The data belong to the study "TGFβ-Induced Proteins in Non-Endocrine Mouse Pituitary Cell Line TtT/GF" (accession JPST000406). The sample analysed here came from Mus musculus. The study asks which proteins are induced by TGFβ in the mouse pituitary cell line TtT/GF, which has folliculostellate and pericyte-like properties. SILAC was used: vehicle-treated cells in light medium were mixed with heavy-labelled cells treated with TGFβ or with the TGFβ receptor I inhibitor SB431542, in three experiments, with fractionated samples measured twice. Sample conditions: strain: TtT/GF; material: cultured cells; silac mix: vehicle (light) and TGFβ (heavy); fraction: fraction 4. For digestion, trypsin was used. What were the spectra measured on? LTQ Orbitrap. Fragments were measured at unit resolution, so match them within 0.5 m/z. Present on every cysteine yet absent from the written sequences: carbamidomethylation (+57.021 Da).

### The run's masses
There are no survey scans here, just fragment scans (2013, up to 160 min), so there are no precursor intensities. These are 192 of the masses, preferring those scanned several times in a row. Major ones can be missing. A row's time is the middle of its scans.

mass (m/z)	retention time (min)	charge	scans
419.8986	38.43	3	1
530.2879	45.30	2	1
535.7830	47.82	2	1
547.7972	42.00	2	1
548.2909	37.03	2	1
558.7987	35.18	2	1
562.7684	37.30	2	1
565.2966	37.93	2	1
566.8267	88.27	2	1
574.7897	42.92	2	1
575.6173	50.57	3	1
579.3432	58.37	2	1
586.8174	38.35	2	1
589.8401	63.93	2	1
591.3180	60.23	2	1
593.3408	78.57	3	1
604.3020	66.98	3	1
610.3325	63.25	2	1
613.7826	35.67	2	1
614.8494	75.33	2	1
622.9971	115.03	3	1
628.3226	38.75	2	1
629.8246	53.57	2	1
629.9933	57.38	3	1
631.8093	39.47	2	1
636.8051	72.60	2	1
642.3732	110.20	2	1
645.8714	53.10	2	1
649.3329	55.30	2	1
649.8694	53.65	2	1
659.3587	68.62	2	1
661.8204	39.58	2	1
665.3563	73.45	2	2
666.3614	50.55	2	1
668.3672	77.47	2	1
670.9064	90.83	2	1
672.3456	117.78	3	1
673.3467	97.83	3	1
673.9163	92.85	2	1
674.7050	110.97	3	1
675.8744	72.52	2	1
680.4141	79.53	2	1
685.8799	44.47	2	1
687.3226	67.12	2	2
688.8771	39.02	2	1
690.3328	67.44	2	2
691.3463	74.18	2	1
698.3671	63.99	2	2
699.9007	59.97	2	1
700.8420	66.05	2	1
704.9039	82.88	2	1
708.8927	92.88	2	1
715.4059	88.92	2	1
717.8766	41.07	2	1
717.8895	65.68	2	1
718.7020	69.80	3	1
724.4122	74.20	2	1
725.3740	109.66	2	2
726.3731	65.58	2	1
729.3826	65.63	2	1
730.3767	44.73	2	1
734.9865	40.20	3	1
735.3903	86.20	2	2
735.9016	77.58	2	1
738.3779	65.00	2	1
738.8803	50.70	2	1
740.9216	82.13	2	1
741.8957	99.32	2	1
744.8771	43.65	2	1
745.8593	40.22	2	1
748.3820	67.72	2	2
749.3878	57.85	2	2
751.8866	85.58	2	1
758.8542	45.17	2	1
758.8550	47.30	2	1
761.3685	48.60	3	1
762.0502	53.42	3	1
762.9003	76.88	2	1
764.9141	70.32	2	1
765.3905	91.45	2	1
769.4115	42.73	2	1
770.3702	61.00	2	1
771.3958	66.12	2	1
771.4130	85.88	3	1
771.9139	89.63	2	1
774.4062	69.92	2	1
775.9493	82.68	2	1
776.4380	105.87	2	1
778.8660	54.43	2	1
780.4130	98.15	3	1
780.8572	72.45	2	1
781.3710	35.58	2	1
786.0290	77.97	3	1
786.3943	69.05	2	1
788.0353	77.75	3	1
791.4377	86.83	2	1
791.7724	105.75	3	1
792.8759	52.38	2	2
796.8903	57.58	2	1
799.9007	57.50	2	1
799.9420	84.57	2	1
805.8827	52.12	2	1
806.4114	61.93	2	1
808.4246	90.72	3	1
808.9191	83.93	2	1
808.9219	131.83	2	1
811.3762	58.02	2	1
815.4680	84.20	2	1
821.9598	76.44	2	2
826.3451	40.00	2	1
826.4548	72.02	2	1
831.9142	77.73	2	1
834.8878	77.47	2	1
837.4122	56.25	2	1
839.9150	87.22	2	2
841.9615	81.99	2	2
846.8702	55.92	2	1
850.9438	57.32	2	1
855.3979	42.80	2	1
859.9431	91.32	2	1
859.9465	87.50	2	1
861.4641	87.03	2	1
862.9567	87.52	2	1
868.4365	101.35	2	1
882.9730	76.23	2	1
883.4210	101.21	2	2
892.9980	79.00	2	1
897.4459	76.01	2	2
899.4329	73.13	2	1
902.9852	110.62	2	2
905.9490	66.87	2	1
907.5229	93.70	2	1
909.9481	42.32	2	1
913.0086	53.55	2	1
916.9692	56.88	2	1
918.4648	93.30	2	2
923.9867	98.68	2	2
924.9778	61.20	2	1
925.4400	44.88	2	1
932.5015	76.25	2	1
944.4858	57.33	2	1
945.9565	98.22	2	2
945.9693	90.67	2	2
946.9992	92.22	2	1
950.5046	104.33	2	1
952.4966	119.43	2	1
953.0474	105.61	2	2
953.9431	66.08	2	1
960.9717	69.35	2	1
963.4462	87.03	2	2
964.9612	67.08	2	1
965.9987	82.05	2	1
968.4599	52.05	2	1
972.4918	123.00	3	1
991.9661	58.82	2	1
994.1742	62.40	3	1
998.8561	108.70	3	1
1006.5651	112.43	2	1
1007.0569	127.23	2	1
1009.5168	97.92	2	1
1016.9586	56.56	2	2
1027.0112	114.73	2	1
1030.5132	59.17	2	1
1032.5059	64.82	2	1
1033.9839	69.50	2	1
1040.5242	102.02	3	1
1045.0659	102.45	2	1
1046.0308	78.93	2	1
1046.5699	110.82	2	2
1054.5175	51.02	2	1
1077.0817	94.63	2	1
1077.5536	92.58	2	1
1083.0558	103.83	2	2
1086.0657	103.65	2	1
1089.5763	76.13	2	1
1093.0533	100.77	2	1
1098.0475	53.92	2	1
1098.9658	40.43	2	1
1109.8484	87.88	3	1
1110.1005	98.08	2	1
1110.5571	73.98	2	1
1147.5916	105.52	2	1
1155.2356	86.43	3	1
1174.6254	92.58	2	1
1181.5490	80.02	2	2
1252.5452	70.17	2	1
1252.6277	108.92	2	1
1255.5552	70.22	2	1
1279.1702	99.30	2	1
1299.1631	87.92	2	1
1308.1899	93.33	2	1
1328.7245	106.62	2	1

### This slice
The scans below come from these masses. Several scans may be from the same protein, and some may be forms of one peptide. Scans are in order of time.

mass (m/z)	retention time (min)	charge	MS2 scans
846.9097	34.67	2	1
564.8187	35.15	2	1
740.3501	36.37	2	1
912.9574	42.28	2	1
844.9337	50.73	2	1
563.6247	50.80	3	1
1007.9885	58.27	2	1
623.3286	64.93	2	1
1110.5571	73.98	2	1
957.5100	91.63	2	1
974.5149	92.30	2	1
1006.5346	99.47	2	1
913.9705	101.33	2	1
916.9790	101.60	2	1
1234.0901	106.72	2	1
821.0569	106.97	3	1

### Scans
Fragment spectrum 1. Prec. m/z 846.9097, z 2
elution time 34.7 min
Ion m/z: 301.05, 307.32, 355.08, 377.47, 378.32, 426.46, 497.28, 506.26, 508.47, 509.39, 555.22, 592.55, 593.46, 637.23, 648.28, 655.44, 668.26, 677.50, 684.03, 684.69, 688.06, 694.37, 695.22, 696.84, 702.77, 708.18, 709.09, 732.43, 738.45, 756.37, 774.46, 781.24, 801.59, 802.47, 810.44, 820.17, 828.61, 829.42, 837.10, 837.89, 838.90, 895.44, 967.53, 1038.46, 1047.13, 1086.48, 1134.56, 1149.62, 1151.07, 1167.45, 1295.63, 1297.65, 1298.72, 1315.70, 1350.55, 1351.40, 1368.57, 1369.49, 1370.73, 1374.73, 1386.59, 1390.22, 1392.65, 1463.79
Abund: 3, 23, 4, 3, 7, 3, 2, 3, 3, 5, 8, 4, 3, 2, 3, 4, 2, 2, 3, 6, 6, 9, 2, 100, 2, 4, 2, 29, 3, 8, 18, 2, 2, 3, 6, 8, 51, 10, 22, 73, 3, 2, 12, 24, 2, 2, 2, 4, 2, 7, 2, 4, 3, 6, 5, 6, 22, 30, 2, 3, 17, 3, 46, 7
Peptide candidates: {"QTAPGAEAEGSTSQAPGK(+6)": "99%"}
From: Alpha-taxilin (Txlna, Q6PAM1)
Peak labels: 301.05 = b3; 307.32 = y3; 378.32 = y4; 506.26 = y5; 509.39 = b6-NH3; 637.23 = b7-H2O; 648.28 = y14²⁺; 655.44 = b7; 677.50 = y7-NH3; 694.37 = y7; 695.22 = y7 M+1; 696.84 = y15²⁺; 732.43 = y16²⁺; 781.24 = y8; 837.89 = precursor-H2O²⁺; 895.44 = b10-NH3; 967.53 = y10; 1038.46 = y11; 1149.62 = y12-H2O; 1167.45 = y12; 1297.65 = b14-H2O; 1298.72 = b14-H2O M+1; 1315.70 = b14; 1368.57 = b15-H2O; 1369.49 = b15-NH3; 1374.73 = y15-H2O; 1386.59 = b15; 1392.65 = y15; 1463.79 = y16

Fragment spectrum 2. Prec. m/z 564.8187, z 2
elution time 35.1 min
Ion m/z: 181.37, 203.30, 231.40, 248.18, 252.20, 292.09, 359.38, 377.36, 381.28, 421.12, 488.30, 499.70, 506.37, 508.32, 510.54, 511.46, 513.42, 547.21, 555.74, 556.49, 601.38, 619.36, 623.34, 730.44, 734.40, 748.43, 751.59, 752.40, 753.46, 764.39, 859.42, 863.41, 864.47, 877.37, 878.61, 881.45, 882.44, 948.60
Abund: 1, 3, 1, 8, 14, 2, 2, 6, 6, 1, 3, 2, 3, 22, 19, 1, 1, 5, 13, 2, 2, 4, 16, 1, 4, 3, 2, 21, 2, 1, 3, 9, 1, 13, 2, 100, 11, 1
Peptide candidates: {"LK(+6)EELEEAR(+6)": "99%"}
From: Eukaryotic translation initiation factor 4 gamma 1 (Eif4g1, Q6NZJ6)
Peak labels: 248.18 = b2; 252.20 = y2; 377.36 = b3; 381.28 = y3; 488.30 = b4-H2O; 506.37 = b4; 508.32 = y8²⁺; 555.74 = precursor-H2O²⁺; 601.38 = b5-H2O; 619.36 = b5; 623.34 = y5; 730.44 = b6-H2O; 734.40 = y6-H2O; 748.43 = b6; 752.40 = y6; 753.46 = y6 M+1; 859.42 = b7-H2O; 863.41 = y7-H2O; 877.37 = b7; 881.45 = y7; 882.44 = y7 M+1

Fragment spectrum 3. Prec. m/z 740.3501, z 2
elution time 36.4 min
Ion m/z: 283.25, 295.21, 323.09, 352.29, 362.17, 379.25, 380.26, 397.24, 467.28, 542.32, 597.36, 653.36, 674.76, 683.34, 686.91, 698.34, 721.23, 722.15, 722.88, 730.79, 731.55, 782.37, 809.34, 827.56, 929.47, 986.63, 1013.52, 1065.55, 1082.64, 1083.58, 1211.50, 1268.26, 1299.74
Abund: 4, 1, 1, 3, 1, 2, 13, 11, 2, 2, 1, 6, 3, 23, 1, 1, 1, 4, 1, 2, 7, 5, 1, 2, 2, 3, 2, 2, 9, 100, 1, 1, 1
Peptide candidates: {"GGPGQPGFEGEQGTR(+6)": "99%"}
From: Collagen alpha-3(VI) chain (Col6a3, E9PWQ3)
Peak labels: 379.25 = b5-H2O; 380.26 = b5-NH3; 397.24 = b5; 467.28 = y4; 653.36 = y6; 683.34 = y13²⁺; 698.34 = b8; 731.55 = precursor-H2O²⁺; 782.37 = y7; 986.63 = y9; 1013.52 = b11; 1065.55 = y10-H2O; 1083.58 = y10

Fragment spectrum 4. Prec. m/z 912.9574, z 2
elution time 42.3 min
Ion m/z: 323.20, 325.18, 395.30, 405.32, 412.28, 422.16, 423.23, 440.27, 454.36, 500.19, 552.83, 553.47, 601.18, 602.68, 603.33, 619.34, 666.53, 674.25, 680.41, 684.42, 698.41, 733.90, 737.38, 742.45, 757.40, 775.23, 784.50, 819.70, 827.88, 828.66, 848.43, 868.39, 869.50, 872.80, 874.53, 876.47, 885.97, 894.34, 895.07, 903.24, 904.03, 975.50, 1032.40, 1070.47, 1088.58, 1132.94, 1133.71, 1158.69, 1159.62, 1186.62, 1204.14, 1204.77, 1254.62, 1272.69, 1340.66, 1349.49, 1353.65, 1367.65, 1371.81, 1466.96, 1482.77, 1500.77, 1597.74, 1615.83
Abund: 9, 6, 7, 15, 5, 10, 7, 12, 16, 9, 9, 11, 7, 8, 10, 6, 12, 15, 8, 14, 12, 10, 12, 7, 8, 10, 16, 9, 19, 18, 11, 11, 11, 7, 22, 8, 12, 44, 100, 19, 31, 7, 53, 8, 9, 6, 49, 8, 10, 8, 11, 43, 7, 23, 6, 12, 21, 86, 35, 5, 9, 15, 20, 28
Peptide candidates: {"EGATVYATGTHALVEDGK(+6)": "99%"}
From: Pyrroline-5-carboxylate reductase 2 (Pycr2, Q922Q4)
Peak labels: 325.18 = y3; 440.27 = b5-H2O; 454.36 = y4; 553.47 = y5; 603.33 = b6-H2O; 666.53 = y6; 674.25 = b7-H2O; 684.42 = y13²⁺; 733.90 = y14²⁺; 737.38 = y7; 784.50 = y15²⁺; 848.43 = y17²⁺; 874.53 = y8; 904.03 = precursor-H2O²⁺; 975.50 = y9; 1032.40 = y10; 1070.47 = b11-H2O; 1088.58 = b11; 1133.71 = y11; 1159.62 = b12; 1186.62 = y12-H2O; 1204.77 = y12; 1254.62 = b13-H2O; 1272.69 = b13; 1353.65 = b14-H2O; 1367.65 = y13; 1371.81 = b14; 1466.96 = y14; 1482.77 = b15-H2O; 1500.77 = b15; 1597.74 = b16-H2O; 1615.83 = b16

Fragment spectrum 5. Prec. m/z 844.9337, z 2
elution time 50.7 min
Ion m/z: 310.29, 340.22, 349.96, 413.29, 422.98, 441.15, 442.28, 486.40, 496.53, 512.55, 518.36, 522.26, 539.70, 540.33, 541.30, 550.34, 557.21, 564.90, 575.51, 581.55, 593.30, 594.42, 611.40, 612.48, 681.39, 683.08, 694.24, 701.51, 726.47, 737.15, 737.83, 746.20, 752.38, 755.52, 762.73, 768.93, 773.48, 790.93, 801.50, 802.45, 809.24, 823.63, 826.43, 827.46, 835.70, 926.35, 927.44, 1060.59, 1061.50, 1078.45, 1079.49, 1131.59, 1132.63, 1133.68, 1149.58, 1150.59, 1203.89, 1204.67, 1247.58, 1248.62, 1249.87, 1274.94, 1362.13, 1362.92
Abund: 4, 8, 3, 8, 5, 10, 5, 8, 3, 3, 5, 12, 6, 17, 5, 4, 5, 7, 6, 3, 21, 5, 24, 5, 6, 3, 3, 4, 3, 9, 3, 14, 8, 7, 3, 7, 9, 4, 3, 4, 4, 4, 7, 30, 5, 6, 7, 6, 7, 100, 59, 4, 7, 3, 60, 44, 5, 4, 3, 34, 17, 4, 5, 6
Peptide candidates: {"TPEIVAPESAHAAFDK(+6)": "99%"}
From: Sphingosine-1-phosphate lyase 1 (Sgpl1, Q8R0X7)
Peak labels: 310.29 = b3-H2O; 413.29 = a4; 441.15 = b4; 486.40 = y4; 522.26 = b5-H2O; 540.33 = b5; 541.30 = b5 M+1; 557.21 = y5; 593.30 = b6-H2O; 594.42 = b6-H2O M+1; 611.40 = b6; 612.48 = b6 M+1; 681.39 = y13²⁺; 694.24 = y6; 737.15 = y14-H2O²⁺; 746.20 = y14²⁺; 1060.59 = y10-H2O; 1061.50 = y10-NH3; 1078.45 = y10; 1079.49 = y10 M+1; 1131.59 = y11-H2O; 1132.63 = b11; 1133.68 = b11 M+1; 1149.58 = y11; 1150.59 = y11 M+1; 1248.62 = y12

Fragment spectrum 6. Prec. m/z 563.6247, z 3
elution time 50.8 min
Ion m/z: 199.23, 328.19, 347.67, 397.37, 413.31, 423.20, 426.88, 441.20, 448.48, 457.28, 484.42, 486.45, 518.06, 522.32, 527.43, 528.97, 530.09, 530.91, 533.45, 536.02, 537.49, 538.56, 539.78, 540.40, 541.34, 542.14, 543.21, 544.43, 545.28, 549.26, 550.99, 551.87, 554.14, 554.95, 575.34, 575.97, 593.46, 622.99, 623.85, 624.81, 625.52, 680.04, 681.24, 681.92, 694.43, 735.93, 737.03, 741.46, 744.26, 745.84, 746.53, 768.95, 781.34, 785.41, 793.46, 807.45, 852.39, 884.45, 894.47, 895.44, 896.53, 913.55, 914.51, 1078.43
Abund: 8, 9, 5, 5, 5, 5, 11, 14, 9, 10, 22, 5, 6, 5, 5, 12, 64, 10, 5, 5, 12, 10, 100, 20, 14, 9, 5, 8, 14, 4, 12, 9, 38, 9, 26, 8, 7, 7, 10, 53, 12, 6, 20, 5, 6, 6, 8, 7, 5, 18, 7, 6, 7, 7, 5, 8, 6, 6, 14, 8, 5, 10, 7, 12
The same neutral mass as scan 5, in a different charge state and at about the same time. The peaks in common include scan 5's b4, b5, y4, y6, y10, y13²⁺ and y14²⁺.
Peptide candidates: {"TPEIVAPESAHAAFDK(+6)": "99%"}
From: Sphingosine-1-phosphate lyase 1 (Sgpl1, Q8R0X7)
Peak labels: 199.23 = b2; 328.19 = b3; 347.67 = y6²⁺; 423.20 = b4-H2O; 426.88 = y8²⁺; 441.20 = b4; 486.45 = y4; 522.32 = b5-H2O; 530.09 = y15³⁺; 539.78 = y10²⁺; 540.40 = b5; 575.34 = y11²⁺; 624.81 = y12²⁺; 681.24 = y13²⁺; 694.43 = y6; 737.03 = y14-H2O²⁺; 745.84 = y14²⁺; 768.95 = b15²⁺; 852.39 = y8; 1078.43 = y10

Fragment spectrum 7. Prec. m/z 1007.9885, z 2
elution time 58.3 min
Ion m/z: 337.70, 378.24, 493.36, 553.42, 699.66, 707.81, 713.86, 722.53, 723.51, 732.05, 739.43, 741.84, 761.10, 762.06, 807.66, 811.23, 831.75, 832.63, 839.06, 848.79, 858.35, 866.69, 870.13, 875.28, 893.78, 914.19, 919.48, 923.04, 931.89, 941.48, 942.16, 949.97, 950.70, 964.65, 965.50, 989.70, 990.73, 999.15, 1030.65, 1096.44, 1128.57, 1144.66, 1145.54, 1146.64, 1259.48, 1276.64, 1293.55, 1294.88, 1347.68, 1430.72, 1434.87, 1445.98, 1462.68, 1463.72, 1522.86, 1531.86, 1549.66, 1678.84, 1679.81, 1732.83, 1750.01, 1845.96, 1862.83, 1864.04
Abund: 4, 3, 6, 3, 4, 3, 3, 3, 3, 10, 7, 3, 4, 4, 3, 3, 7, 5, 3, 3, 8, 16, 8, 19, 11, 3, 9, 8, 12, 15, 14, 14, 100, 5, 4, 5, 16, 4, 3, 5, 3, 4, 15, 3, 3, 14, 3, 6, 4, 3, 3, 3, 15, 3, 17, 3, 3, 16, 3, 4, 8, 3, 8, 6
Peptide candidates: {"DNTR(+6)PGANSPEMWSEAIK(+6)": "99%"}
From: ATP-dependent RNA helicase DDX1 (Ddx1, Q91VR5)
Peak labels: 493.36 = b4; 553.42 = y5; 722.53 = y6-NH3; 732.05 = b13²⁺; 739.43 = y6; 762.06 = y14²⁺; 875.28 = b16²⁺; 893.78 = y16²⁺; 919.48 = b9; 923.04 = b17-H2O²⁺; 931.89 = b17²⁺; 941.48 = y17-H2O²⁺; 950.70 = y17²⁺; 999.15 = precursor-H2O²⁺; 1096.44 = y9; 1128.57 = b11-NH3; 1145.54 = b11; 1146.64 = b11 M+1; 1259.48 = b12-NH3; 1276.64 = b12; 1462.68 = b13; 1463.72 = b13 M+1; 1522.86 = y14; 1531.86 = b14-H2O; 1549.66 = b14; 1678.84 = b15; 1679.81 = b15 M+1; 1732.83 = b16-NH3; 1750.01 = b16; 1845.96 = b17-NH3; 1862.83 = b17

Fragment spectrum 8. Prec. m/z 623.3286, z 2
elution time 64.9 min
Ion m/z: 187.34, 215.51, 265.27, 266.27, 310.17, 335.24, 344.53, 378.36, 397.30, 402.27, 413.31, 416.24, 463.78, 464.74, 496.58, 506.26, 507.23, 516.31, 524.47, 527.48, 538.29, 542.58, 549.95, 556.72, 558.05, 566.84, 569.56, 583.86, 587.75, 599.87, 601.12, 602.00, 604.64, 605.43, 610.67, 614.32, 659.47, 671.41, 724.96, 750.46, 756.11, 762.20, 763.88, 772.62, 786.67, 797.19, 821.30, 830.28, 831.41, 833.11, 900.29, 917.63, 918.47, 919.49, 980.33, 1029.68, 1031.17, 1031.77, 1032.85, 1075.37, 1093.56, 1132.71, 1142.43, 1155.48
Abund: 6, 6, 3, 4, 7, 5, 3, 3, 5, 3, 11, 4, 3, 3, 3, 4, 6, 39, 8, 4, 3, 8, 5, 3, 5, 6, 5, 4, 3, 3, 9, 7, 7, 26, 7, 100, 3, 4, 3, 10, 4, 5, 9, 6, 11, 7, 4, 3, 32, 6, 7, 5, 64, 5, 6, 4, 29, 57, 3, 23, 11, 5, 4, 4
Peptide candidates: {"LTLSCEEFIK(+6)": "99%"}
From: Persulfide dioxygenase ETHE1, mitochondrial (Ethe1, Q9DCM0)
Peak labels: 266.27 = y2; 310.17 = b3-H2O; 397.30 = b4-H2O; 413.31 = y3; 416.24 = y6²⁺; 516.31 = y8²⁺; 566.84 = y9²⁺; 614.32 = precursor-H2O²⁺; 671.41 = y5; 831.41 = y6; 918.47 = y7; 919.49 = y7 M+1; 1031.77 = y8; 1032.85 = y8 M+1; 1093.56 = b9; 1132.71 = y9

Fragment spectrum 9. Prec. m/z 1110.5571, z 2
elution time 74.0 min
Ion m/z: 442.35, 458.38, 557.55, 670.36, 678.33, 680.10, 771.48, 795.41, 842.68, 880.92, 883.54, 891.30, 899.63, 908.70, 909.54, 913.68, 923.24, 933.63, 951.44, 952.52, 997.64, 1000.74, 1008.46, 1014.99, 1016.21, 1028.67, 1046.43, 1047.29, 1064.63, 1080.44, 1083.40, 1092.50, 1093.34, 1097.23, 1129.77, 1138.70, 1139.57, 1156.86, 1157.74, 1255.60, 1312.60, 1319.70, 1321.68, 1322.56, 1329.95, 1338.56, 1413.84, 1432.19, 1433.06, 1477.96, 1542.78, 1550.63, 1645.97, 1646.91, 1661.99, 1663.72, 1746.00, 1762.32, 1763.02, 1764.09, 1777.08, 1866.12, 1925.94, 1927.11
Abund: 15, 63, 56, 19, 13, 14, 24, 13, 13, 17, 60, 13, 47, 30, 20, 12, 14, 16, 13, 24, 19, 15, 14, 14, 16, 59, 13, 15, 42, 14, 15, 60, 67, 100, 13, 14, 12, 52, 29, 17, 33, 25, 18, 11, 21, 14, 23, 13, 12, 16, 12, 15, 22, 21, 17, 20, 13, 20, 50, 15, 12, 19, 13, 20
Peptide candidates: {"LLQYCETGVQEGATLVYGGR(+6)": "99%"}
From: Mitochondrial 10-formyltetrahydrofolate dehydrogenase (Aldh1l2, Q8K009)
Peak labels: 458.38 = y4; 557.55 = y5; 670.36 = y6; 678.33 = b5; 771.48 = y7; 842.68 = y8; 899.63 = y9; 908.70 = b7; 909.54 = b7 M+1; 933.63 = y17²⁺; 997.64 = y18²⁺; 1028.67 = y10; 1046.43 = b9-H2O; 1064.63 = b9; 1138.70 = y11-H2O; 1139.57 = y11-H2O M+1; 1156.86 = y11; 1157.74 = y11 M+1; 1255.60 = y12; 1312.60 = y13; 1321.68 = b11; 1322.56 = b11 M+1; 1413.84 = y14; 1542.78 = y15; 1645.97 = b15-H2O; 1663.72 = b15; 1746.00 = b16-NH3; 1763.02 = b16; 1764.09 = b16 M+1; 1866.12 = y17; 1925.94 = b17

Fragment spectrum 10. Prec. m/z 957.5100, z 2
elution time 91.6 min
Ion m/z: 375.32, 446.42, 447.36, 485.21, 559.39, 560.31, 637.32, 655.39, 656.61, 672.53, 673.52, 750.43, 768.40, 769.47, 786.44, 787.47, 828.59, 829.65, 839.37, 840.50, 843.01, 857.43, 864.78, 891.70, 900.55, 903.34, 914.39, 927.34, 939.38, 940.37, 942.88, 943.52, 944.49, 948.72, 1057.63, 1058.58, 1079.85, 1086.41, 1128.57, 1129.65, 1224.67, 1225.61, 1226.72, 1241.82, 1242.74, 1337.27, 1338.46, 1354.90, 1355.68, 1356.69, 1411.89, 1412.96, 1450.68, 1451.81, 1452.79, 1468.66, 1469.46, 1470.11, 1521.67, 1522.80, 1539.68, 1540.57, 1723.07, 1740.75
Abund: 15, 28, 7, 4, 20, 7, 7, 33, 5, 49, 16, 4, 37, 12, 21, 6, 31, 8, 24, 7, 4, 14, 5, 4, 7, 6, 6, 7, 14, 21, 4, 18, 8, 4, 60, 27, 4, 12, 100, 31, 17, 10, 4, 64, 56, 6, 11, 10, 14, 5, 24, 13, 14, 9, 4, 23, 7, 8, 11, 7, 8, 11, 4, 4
Peptide candidates: {"RCLDKLLHYRPSAER": "90%"}
From: Alpha-1,3-mannosyl-glycoprotein 2-beta-N-acetylglucosaminyltransferase (Mgat1, P27808)
Peak labels: 375.32 = y3; 559.39 = y5; 560.31 = y5 M+1; 655.39 = b5-H2O; 768.40 = b6-H2O; 786.44 = b6; 787.47 = b6 M+1; 948.72 = precursor-H2O²⁺; 1128.57 = y9; 1129.65 = y9 M+1; 1224.67 = y10-NH3; 1225.61 = y10-NH3 M+1; 1241.82 = y10; 1242.74 = y10 M+1; 1355.68 = b10; 1356.69 = b10 M+1; 1723.07 = b14-NH3

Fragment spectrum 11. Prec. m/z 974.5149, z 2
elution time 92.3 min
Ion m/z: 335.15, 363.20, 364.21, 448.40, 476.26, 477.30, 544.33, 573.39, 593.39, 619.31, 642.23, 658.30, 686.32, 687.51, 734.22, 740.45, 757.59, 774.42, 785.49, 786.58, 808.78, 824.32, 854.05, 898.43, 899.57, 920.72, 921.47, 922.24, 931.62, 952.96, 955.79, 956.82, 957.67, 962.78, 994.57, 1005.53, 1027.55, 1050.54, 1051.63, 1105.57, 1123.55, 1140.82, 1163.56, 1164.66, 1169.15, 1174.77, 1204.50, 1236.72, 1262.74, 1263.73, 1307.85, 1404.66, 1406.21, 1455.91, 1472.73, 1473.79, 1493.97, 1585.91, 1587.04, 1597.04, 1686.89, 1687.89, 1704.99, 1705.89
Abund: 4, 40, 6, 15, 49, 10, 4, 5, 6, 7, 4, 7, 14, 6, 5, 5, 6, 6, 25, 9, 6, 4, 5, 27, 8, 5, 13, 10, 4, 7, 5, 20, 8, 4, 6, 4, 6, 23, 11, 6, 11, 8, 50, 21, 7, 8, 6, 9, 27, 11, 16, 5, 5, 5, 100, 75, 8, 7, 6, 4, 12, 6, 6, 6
Peptide candidates: {"LTVGAMIVEEMRAAIESK": "90%"}
From: DNA polymerase eta (Polh, Q9JJN0)
Peak labels: 363.20 = y3; 364.21 = y3 M+1; 476.26 = y4; 477.30 = y4 M+1; 658.30 = a7; 686.32 = b7; 687.51 = b7 M+1; 774.42 = y7; 785.49 = b8; 786.58 = b8 M+1; 1163.56 = y10; 1164.66 = y10 M+1; 1262.74 = y11; 1263.73 = y11 M+1; 1472.73 = b14; 1473.79 = b14 M+1; 1585.91 = b15; 1587.04 = b15 M+1; 1686.89 = a16

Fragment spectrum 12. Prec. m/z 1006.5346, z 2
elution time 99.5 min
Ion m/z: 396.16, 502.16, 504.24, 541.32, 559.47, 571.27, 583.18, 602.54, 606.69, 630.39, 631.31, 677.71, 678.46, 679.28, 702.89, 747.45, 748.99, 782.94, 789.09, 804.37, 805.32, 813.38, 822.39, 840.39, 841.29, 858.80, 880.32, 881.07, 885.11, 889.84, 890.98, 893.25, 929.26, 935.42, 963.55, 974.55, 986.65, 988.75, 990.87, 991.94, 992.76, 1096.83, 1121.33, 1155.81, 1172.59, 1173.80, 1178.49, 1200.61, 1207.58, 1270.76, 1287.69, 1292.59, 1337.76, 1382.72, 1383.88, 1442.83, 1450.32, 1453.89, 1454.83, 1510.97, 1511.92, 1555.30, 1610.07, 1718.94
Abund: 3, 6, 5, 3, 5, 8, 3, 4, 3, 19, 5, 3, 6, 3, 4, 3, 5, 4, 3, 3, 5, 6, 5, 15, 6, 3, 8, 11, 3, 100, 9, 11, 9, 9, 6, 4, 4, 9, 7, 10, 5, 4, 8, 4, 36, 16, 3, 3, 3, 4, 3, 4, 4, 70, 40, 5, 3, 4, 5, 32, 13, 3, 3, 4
Peptide candidates: {"AYPAVGAPIPFDEILYNR(+6)": "99%"}
From: Collagen alpha-1(X) chain (Col10a1, Q05306)
Peak labels: 502.16 = b5; 541.32 = b6-H2O; 571.27 = y4; 630.39 = b7; 631.31 = b7 M+1; 805.32 = y14²⁺; 813.38 = y6; 822.39 = b9-H2O; 840.39 = b9; 841.29 = b9 M+1; 889.84 = y16²⁺; 1172.59 = y9; 1382.72 = y11; 1383.88 = y11 M+1; 1453.89 = y12; 1454.83 = y12 M+1; 1510.97 = y13; 1511.92 = y13 M+1

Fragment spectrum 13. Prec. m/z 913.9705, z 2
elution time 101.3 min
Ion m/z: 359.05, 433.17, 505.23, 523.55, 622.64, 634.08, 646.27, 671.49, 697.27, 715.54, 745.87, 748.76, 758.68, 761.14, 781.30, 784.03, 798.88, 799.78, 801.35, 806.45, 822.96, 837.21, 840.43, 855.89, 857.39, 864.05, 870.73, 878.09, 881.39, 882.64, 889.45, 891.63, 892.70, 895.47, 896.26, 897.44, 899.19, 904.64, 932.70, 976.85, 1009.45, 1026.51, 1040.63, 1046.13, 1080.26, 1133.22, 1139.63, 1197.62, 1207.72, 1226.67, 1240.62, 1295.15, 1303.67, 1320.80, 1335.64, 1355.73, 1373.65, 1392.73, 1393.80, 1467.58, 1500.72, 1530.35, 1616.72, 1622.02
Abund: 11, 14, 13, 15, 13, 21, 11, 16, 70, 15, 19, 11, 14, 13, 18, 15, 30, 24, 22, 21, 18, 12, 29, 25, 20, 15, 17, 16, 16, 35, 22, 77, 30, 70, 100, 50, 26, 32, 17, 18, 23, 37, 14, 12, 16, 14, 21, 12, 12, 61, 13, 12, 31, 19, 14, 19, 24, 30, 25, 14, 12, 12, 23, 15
Peptide candidates: {"LPSGVFSLEFQDFVNK": "99%"}
From: Dual specificity mitogen-activated protein kinase kinase 1 (Map2k1, P31938)
Peak labels: 801.35 = b8; 857.39 = y15²⁺; 904.64 = precursor-H2O²⁺; 1009.45 = y8-NH3; 1026.51 = y8; 1139.63 = y9; 1226.67 = y10; 1303.67 = b12-NH3; 1320.80 = b12; 1355.73 = y11-H2O; 1373.65 = y11; 1467.58 = b13; 1616.72 = y14

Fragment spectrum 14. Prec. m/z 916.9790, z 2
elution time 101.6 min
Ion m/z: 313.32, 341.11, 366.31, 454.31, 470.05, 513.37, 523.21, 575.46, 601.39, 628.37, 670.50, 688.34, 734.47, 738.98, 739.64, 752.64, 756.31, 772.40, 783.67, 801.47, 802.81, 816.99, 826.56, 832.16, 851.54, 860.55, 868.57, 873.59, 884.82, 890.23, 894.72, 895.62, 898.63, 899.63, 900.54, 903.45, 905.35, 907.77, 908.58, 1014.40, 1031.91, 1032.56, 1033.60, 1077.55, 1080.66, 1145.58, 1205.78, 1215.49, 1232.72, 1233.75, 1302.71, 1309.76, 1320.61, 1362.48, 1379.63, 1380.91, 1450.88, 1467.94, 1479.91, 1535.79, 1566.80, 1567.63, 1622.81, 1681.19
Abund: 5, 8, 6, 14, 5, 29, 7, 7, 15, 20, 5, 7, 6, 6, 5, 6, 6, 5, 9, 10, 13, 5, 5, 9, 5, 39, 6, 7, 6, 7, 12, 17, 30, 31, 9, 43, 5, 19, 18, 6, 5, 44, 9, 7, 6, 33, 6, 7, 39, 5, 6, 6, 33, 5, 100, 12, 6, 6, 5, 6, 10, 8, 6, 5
Relative to scan 13, the neutral mass is about 6.02 Da heavier. The peaks in common include that scan's b8 and b12. Shifted by that mass: that scan's y8 to 1032.56, y9 to 1145.58, y10 to 1232.72, y11 to 1379.63, y14 to 1622.81.
Peptide candidates: {"LPSGVFSLEFQDFVNK(+6)": "99%"}
From: Dual specificity mitogen-activated protein kinase kinase 1 (Map2k1, P31938)
Peak labels: 366.31 = y3; 454.31 = b5; 513.37 = y4; 601.39 = b6; 628.37 = y5; 670.50 = b7-H2O; 688.34 = b7; 756.31 = y6; 801.47 = b8; 851.54 = y15-H2O²⁺; 860.55 = y15²⁺; 903.45 = y7; 907.77 = precursor-H2O²⁺; 1032.56 = y8; 1033.60 = y8 M+1; 1077.55 = b10; 1145.58 = y9; 1205.78 = b11; 1232.72 = y10; 1233.75 = y10 M+1; 1302.71 = b12-H2O; 1320.61 = b12; 1379.63 = y11; 1535.79 = y13; 1566.80 = b14; 1567.63 = b14 M+1; 1622.81 = y14

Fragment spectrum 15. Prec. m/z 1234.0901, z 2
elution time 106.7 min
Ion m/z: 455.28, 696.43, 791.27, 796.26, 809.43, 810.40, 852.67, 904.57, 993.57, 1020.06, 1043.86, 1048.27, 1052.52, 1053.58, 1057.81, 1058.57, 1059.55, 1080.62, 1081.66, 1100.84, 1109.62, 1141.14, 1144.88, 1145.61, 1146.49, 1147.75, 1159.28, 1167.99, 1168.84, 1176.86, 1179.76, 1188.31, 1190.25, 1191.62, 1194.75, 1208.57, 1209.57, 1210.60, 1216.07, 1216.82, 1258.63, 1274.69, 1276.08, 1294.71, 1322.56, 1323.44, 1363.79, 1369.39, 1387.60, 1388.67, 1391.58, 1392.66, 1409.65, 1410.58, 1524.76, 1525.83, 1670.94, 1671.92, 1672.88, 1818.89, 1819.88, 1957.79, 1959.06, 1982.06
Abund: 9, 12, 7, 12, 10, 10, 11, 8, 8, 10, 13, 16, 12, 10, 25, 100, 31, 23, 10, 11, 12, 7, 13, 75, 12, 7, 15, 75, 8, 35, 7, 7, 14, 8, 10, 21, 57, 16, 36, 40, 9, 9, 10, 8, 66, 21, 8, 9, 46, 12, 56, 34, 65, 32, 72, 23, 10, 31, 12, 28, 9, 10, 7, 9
Peptide candidates: {"DQELYFFHELSPGSCFFLPK(+6)": "99%"}
From: Threonine--tRNA ligase 1, cytoplasmic (Tars1, Q9D0R2)
Peak labels: 796.26 = b6; 904.57 = y7; 1048.27 = y17²⁺; 1052.52 = a8; 1058.57 = y9; 1059.55 = y9 M+1; 1080.62 = b8; 1081.66 = b8 M+1; 1109.62 = b18²⁺; 1145.61 = y10; 1146.49 = y10 M+1; 1176.86 = y19²⁺; 1191.62 = b9-H2O; 1209.57 = b9; 1210.60 = b9 M+1; 1258.63 = y11; 1294.71 = a10; 1322.56 = b10; 1323.44 = b10 M+1; 1387.60 = y12; 1388.67 = y12 M+1; 1391.58 = b11-H2O; 1392.66 = b11-H2O M+1; 1409.65 = b11; 1410.58 = b11 M+1; 1524.76 = y13; 1525.83 = y13 M+1; 1671.92 = y14; 1672.88 = y14 M+1; 1818.89 = y15; 1819.88 = y15 M+1; 1957.79 = b16; 1982.06 = y16

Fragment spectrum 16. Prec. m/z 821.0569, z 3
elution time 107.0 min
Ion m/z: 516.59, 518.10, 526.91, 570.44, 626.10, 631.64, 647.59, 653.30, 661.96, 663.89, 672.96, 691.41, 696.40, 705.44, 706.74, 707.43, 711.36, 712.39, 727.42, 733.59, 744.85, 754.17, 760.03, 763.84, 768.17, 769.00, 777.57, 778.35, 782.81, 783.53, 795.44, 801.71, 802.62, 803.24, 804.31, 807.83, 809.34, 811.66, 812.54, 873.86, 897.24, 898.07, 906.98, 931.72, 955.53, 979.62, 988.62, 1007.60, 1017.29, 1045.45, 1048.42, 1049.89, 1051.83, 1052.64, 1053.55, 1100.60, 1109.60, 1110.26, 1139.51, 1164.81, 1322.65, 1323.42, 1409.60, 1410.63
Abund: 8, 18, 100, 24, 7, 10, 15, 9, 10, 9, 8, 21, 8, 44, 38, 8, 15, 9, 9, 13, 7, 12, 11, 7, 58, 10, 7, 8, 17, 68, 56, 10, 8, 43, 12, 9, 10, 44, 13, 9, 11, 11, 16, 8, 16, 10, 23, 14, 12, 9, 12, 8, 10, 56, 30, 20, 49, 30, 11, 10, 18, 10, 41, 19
Relative to scan 15, this peptide measures about 6.02 Da lighter. Shared peaks include that scan's b10 and b11. Moved by the same mass, divided by the ion's charge: that scan's y9 to 1052.64, y10 to 1139.51, y17²⁺ to 1045.45.
Peptide candidates: {"DQELYFFHELSPGSCFFLPK": "99%"}
From: Threonine--tRNA ligase 1, cytoplasmic (Tars1, Q9D0R2)
Peak labels: 526.91 = y9²⁺; 570.44 = y10²⁺; 661.96 = b10²⁺; 691.41 = y12²⁺; 696.40 = b11-H2O²⁺; 705.44 = b11²⁺; 744.85 = b12-H2O²⁺; 754.17 = b12²⁺; 760.03 = y13²⁺; 778.35 = b6-H2O; 782.81 = b13²⁺ or y19³⁺; 811.66 = y6; 812.54 = y6 M+1; 906.98 = y15²⁺; 955.53 = y8; 979.62 = b16²⁺ or y16-H2O²⁺; 988.62 = y16²⁺; 1045.45 = y17²⁺; 1052.64 = y9; 1053.55 = y9 M+1; 1100.60 = b18-H2O²⁺ or y18-H2O²⁺; 1109.60 = y18²⁺ or b18²⁺; 1139.51 = y10; 1322.65 = b10; 1409.60 = b11; 1410.63 = b11 M+1

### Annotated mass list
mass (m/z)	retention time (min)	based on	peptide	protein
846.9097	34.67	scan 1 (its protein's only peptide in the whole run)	QTAPGAEAEGSTSQAPGK(+6)	Txlna (rests on one peptide)
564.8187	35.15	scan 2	LK(+6)EELEEAR(+6)	Eif4g1
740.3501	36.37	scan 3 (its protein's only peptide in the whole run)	GGPGQPGFEGEQGTR(+6)	Col6a3 (rests on one peptide)
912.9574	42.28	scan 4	EGATVYATGTHALVEDGK(+6)	Pycr2
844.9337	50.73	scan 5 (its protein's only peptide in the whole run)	TPEIVAPESAHAAFDK(+6)	Sgpl1 (rests on one peptide)
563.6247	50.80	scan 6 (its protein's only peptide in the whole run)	TPEIVAPESAHAAFDK(+6)	Sgpl1 (rests on one peptide)
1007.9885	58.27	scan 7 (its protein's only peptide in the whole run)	DNTR(+6)PGANSPEMWSEAIK(+6)	Ddx1 (rests on one peptide)
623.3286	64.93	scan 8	LTLSCEEFIK(+6)	Ethe1
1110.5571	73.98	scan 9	LLQYCETGVQEGATLVYGGR(+6)	Aldh1l2
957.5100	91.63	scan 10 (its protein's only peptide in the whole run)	RCLDKLLHYRPSAER	Mgat1 (rests on one peptide)
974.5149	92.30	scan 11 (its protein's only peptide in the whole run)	LTVGAMIVEEMRAAIESK	Polh (rests on one peptide)
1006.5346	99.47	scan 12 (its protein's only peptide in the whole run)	AYPAVGAPIPFDEILYNR(+6)	Col10a1 (rests on one peptide)
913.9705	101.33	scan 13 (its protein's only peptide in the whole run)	LPSGVFSLEFQDFVNK	Map2k1 (rests on one peptide)
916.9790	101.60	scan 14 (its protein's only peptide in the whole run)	LPSGVFSLEFQDFVNK(+6)	Map2k1 (rests on one peptide)
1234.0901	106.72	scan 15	DQELYFFHELSPGSCFFLPK(+6)	Tars1
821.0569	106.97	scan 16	DQELYFFHELSPGSCFFLPK	Tars1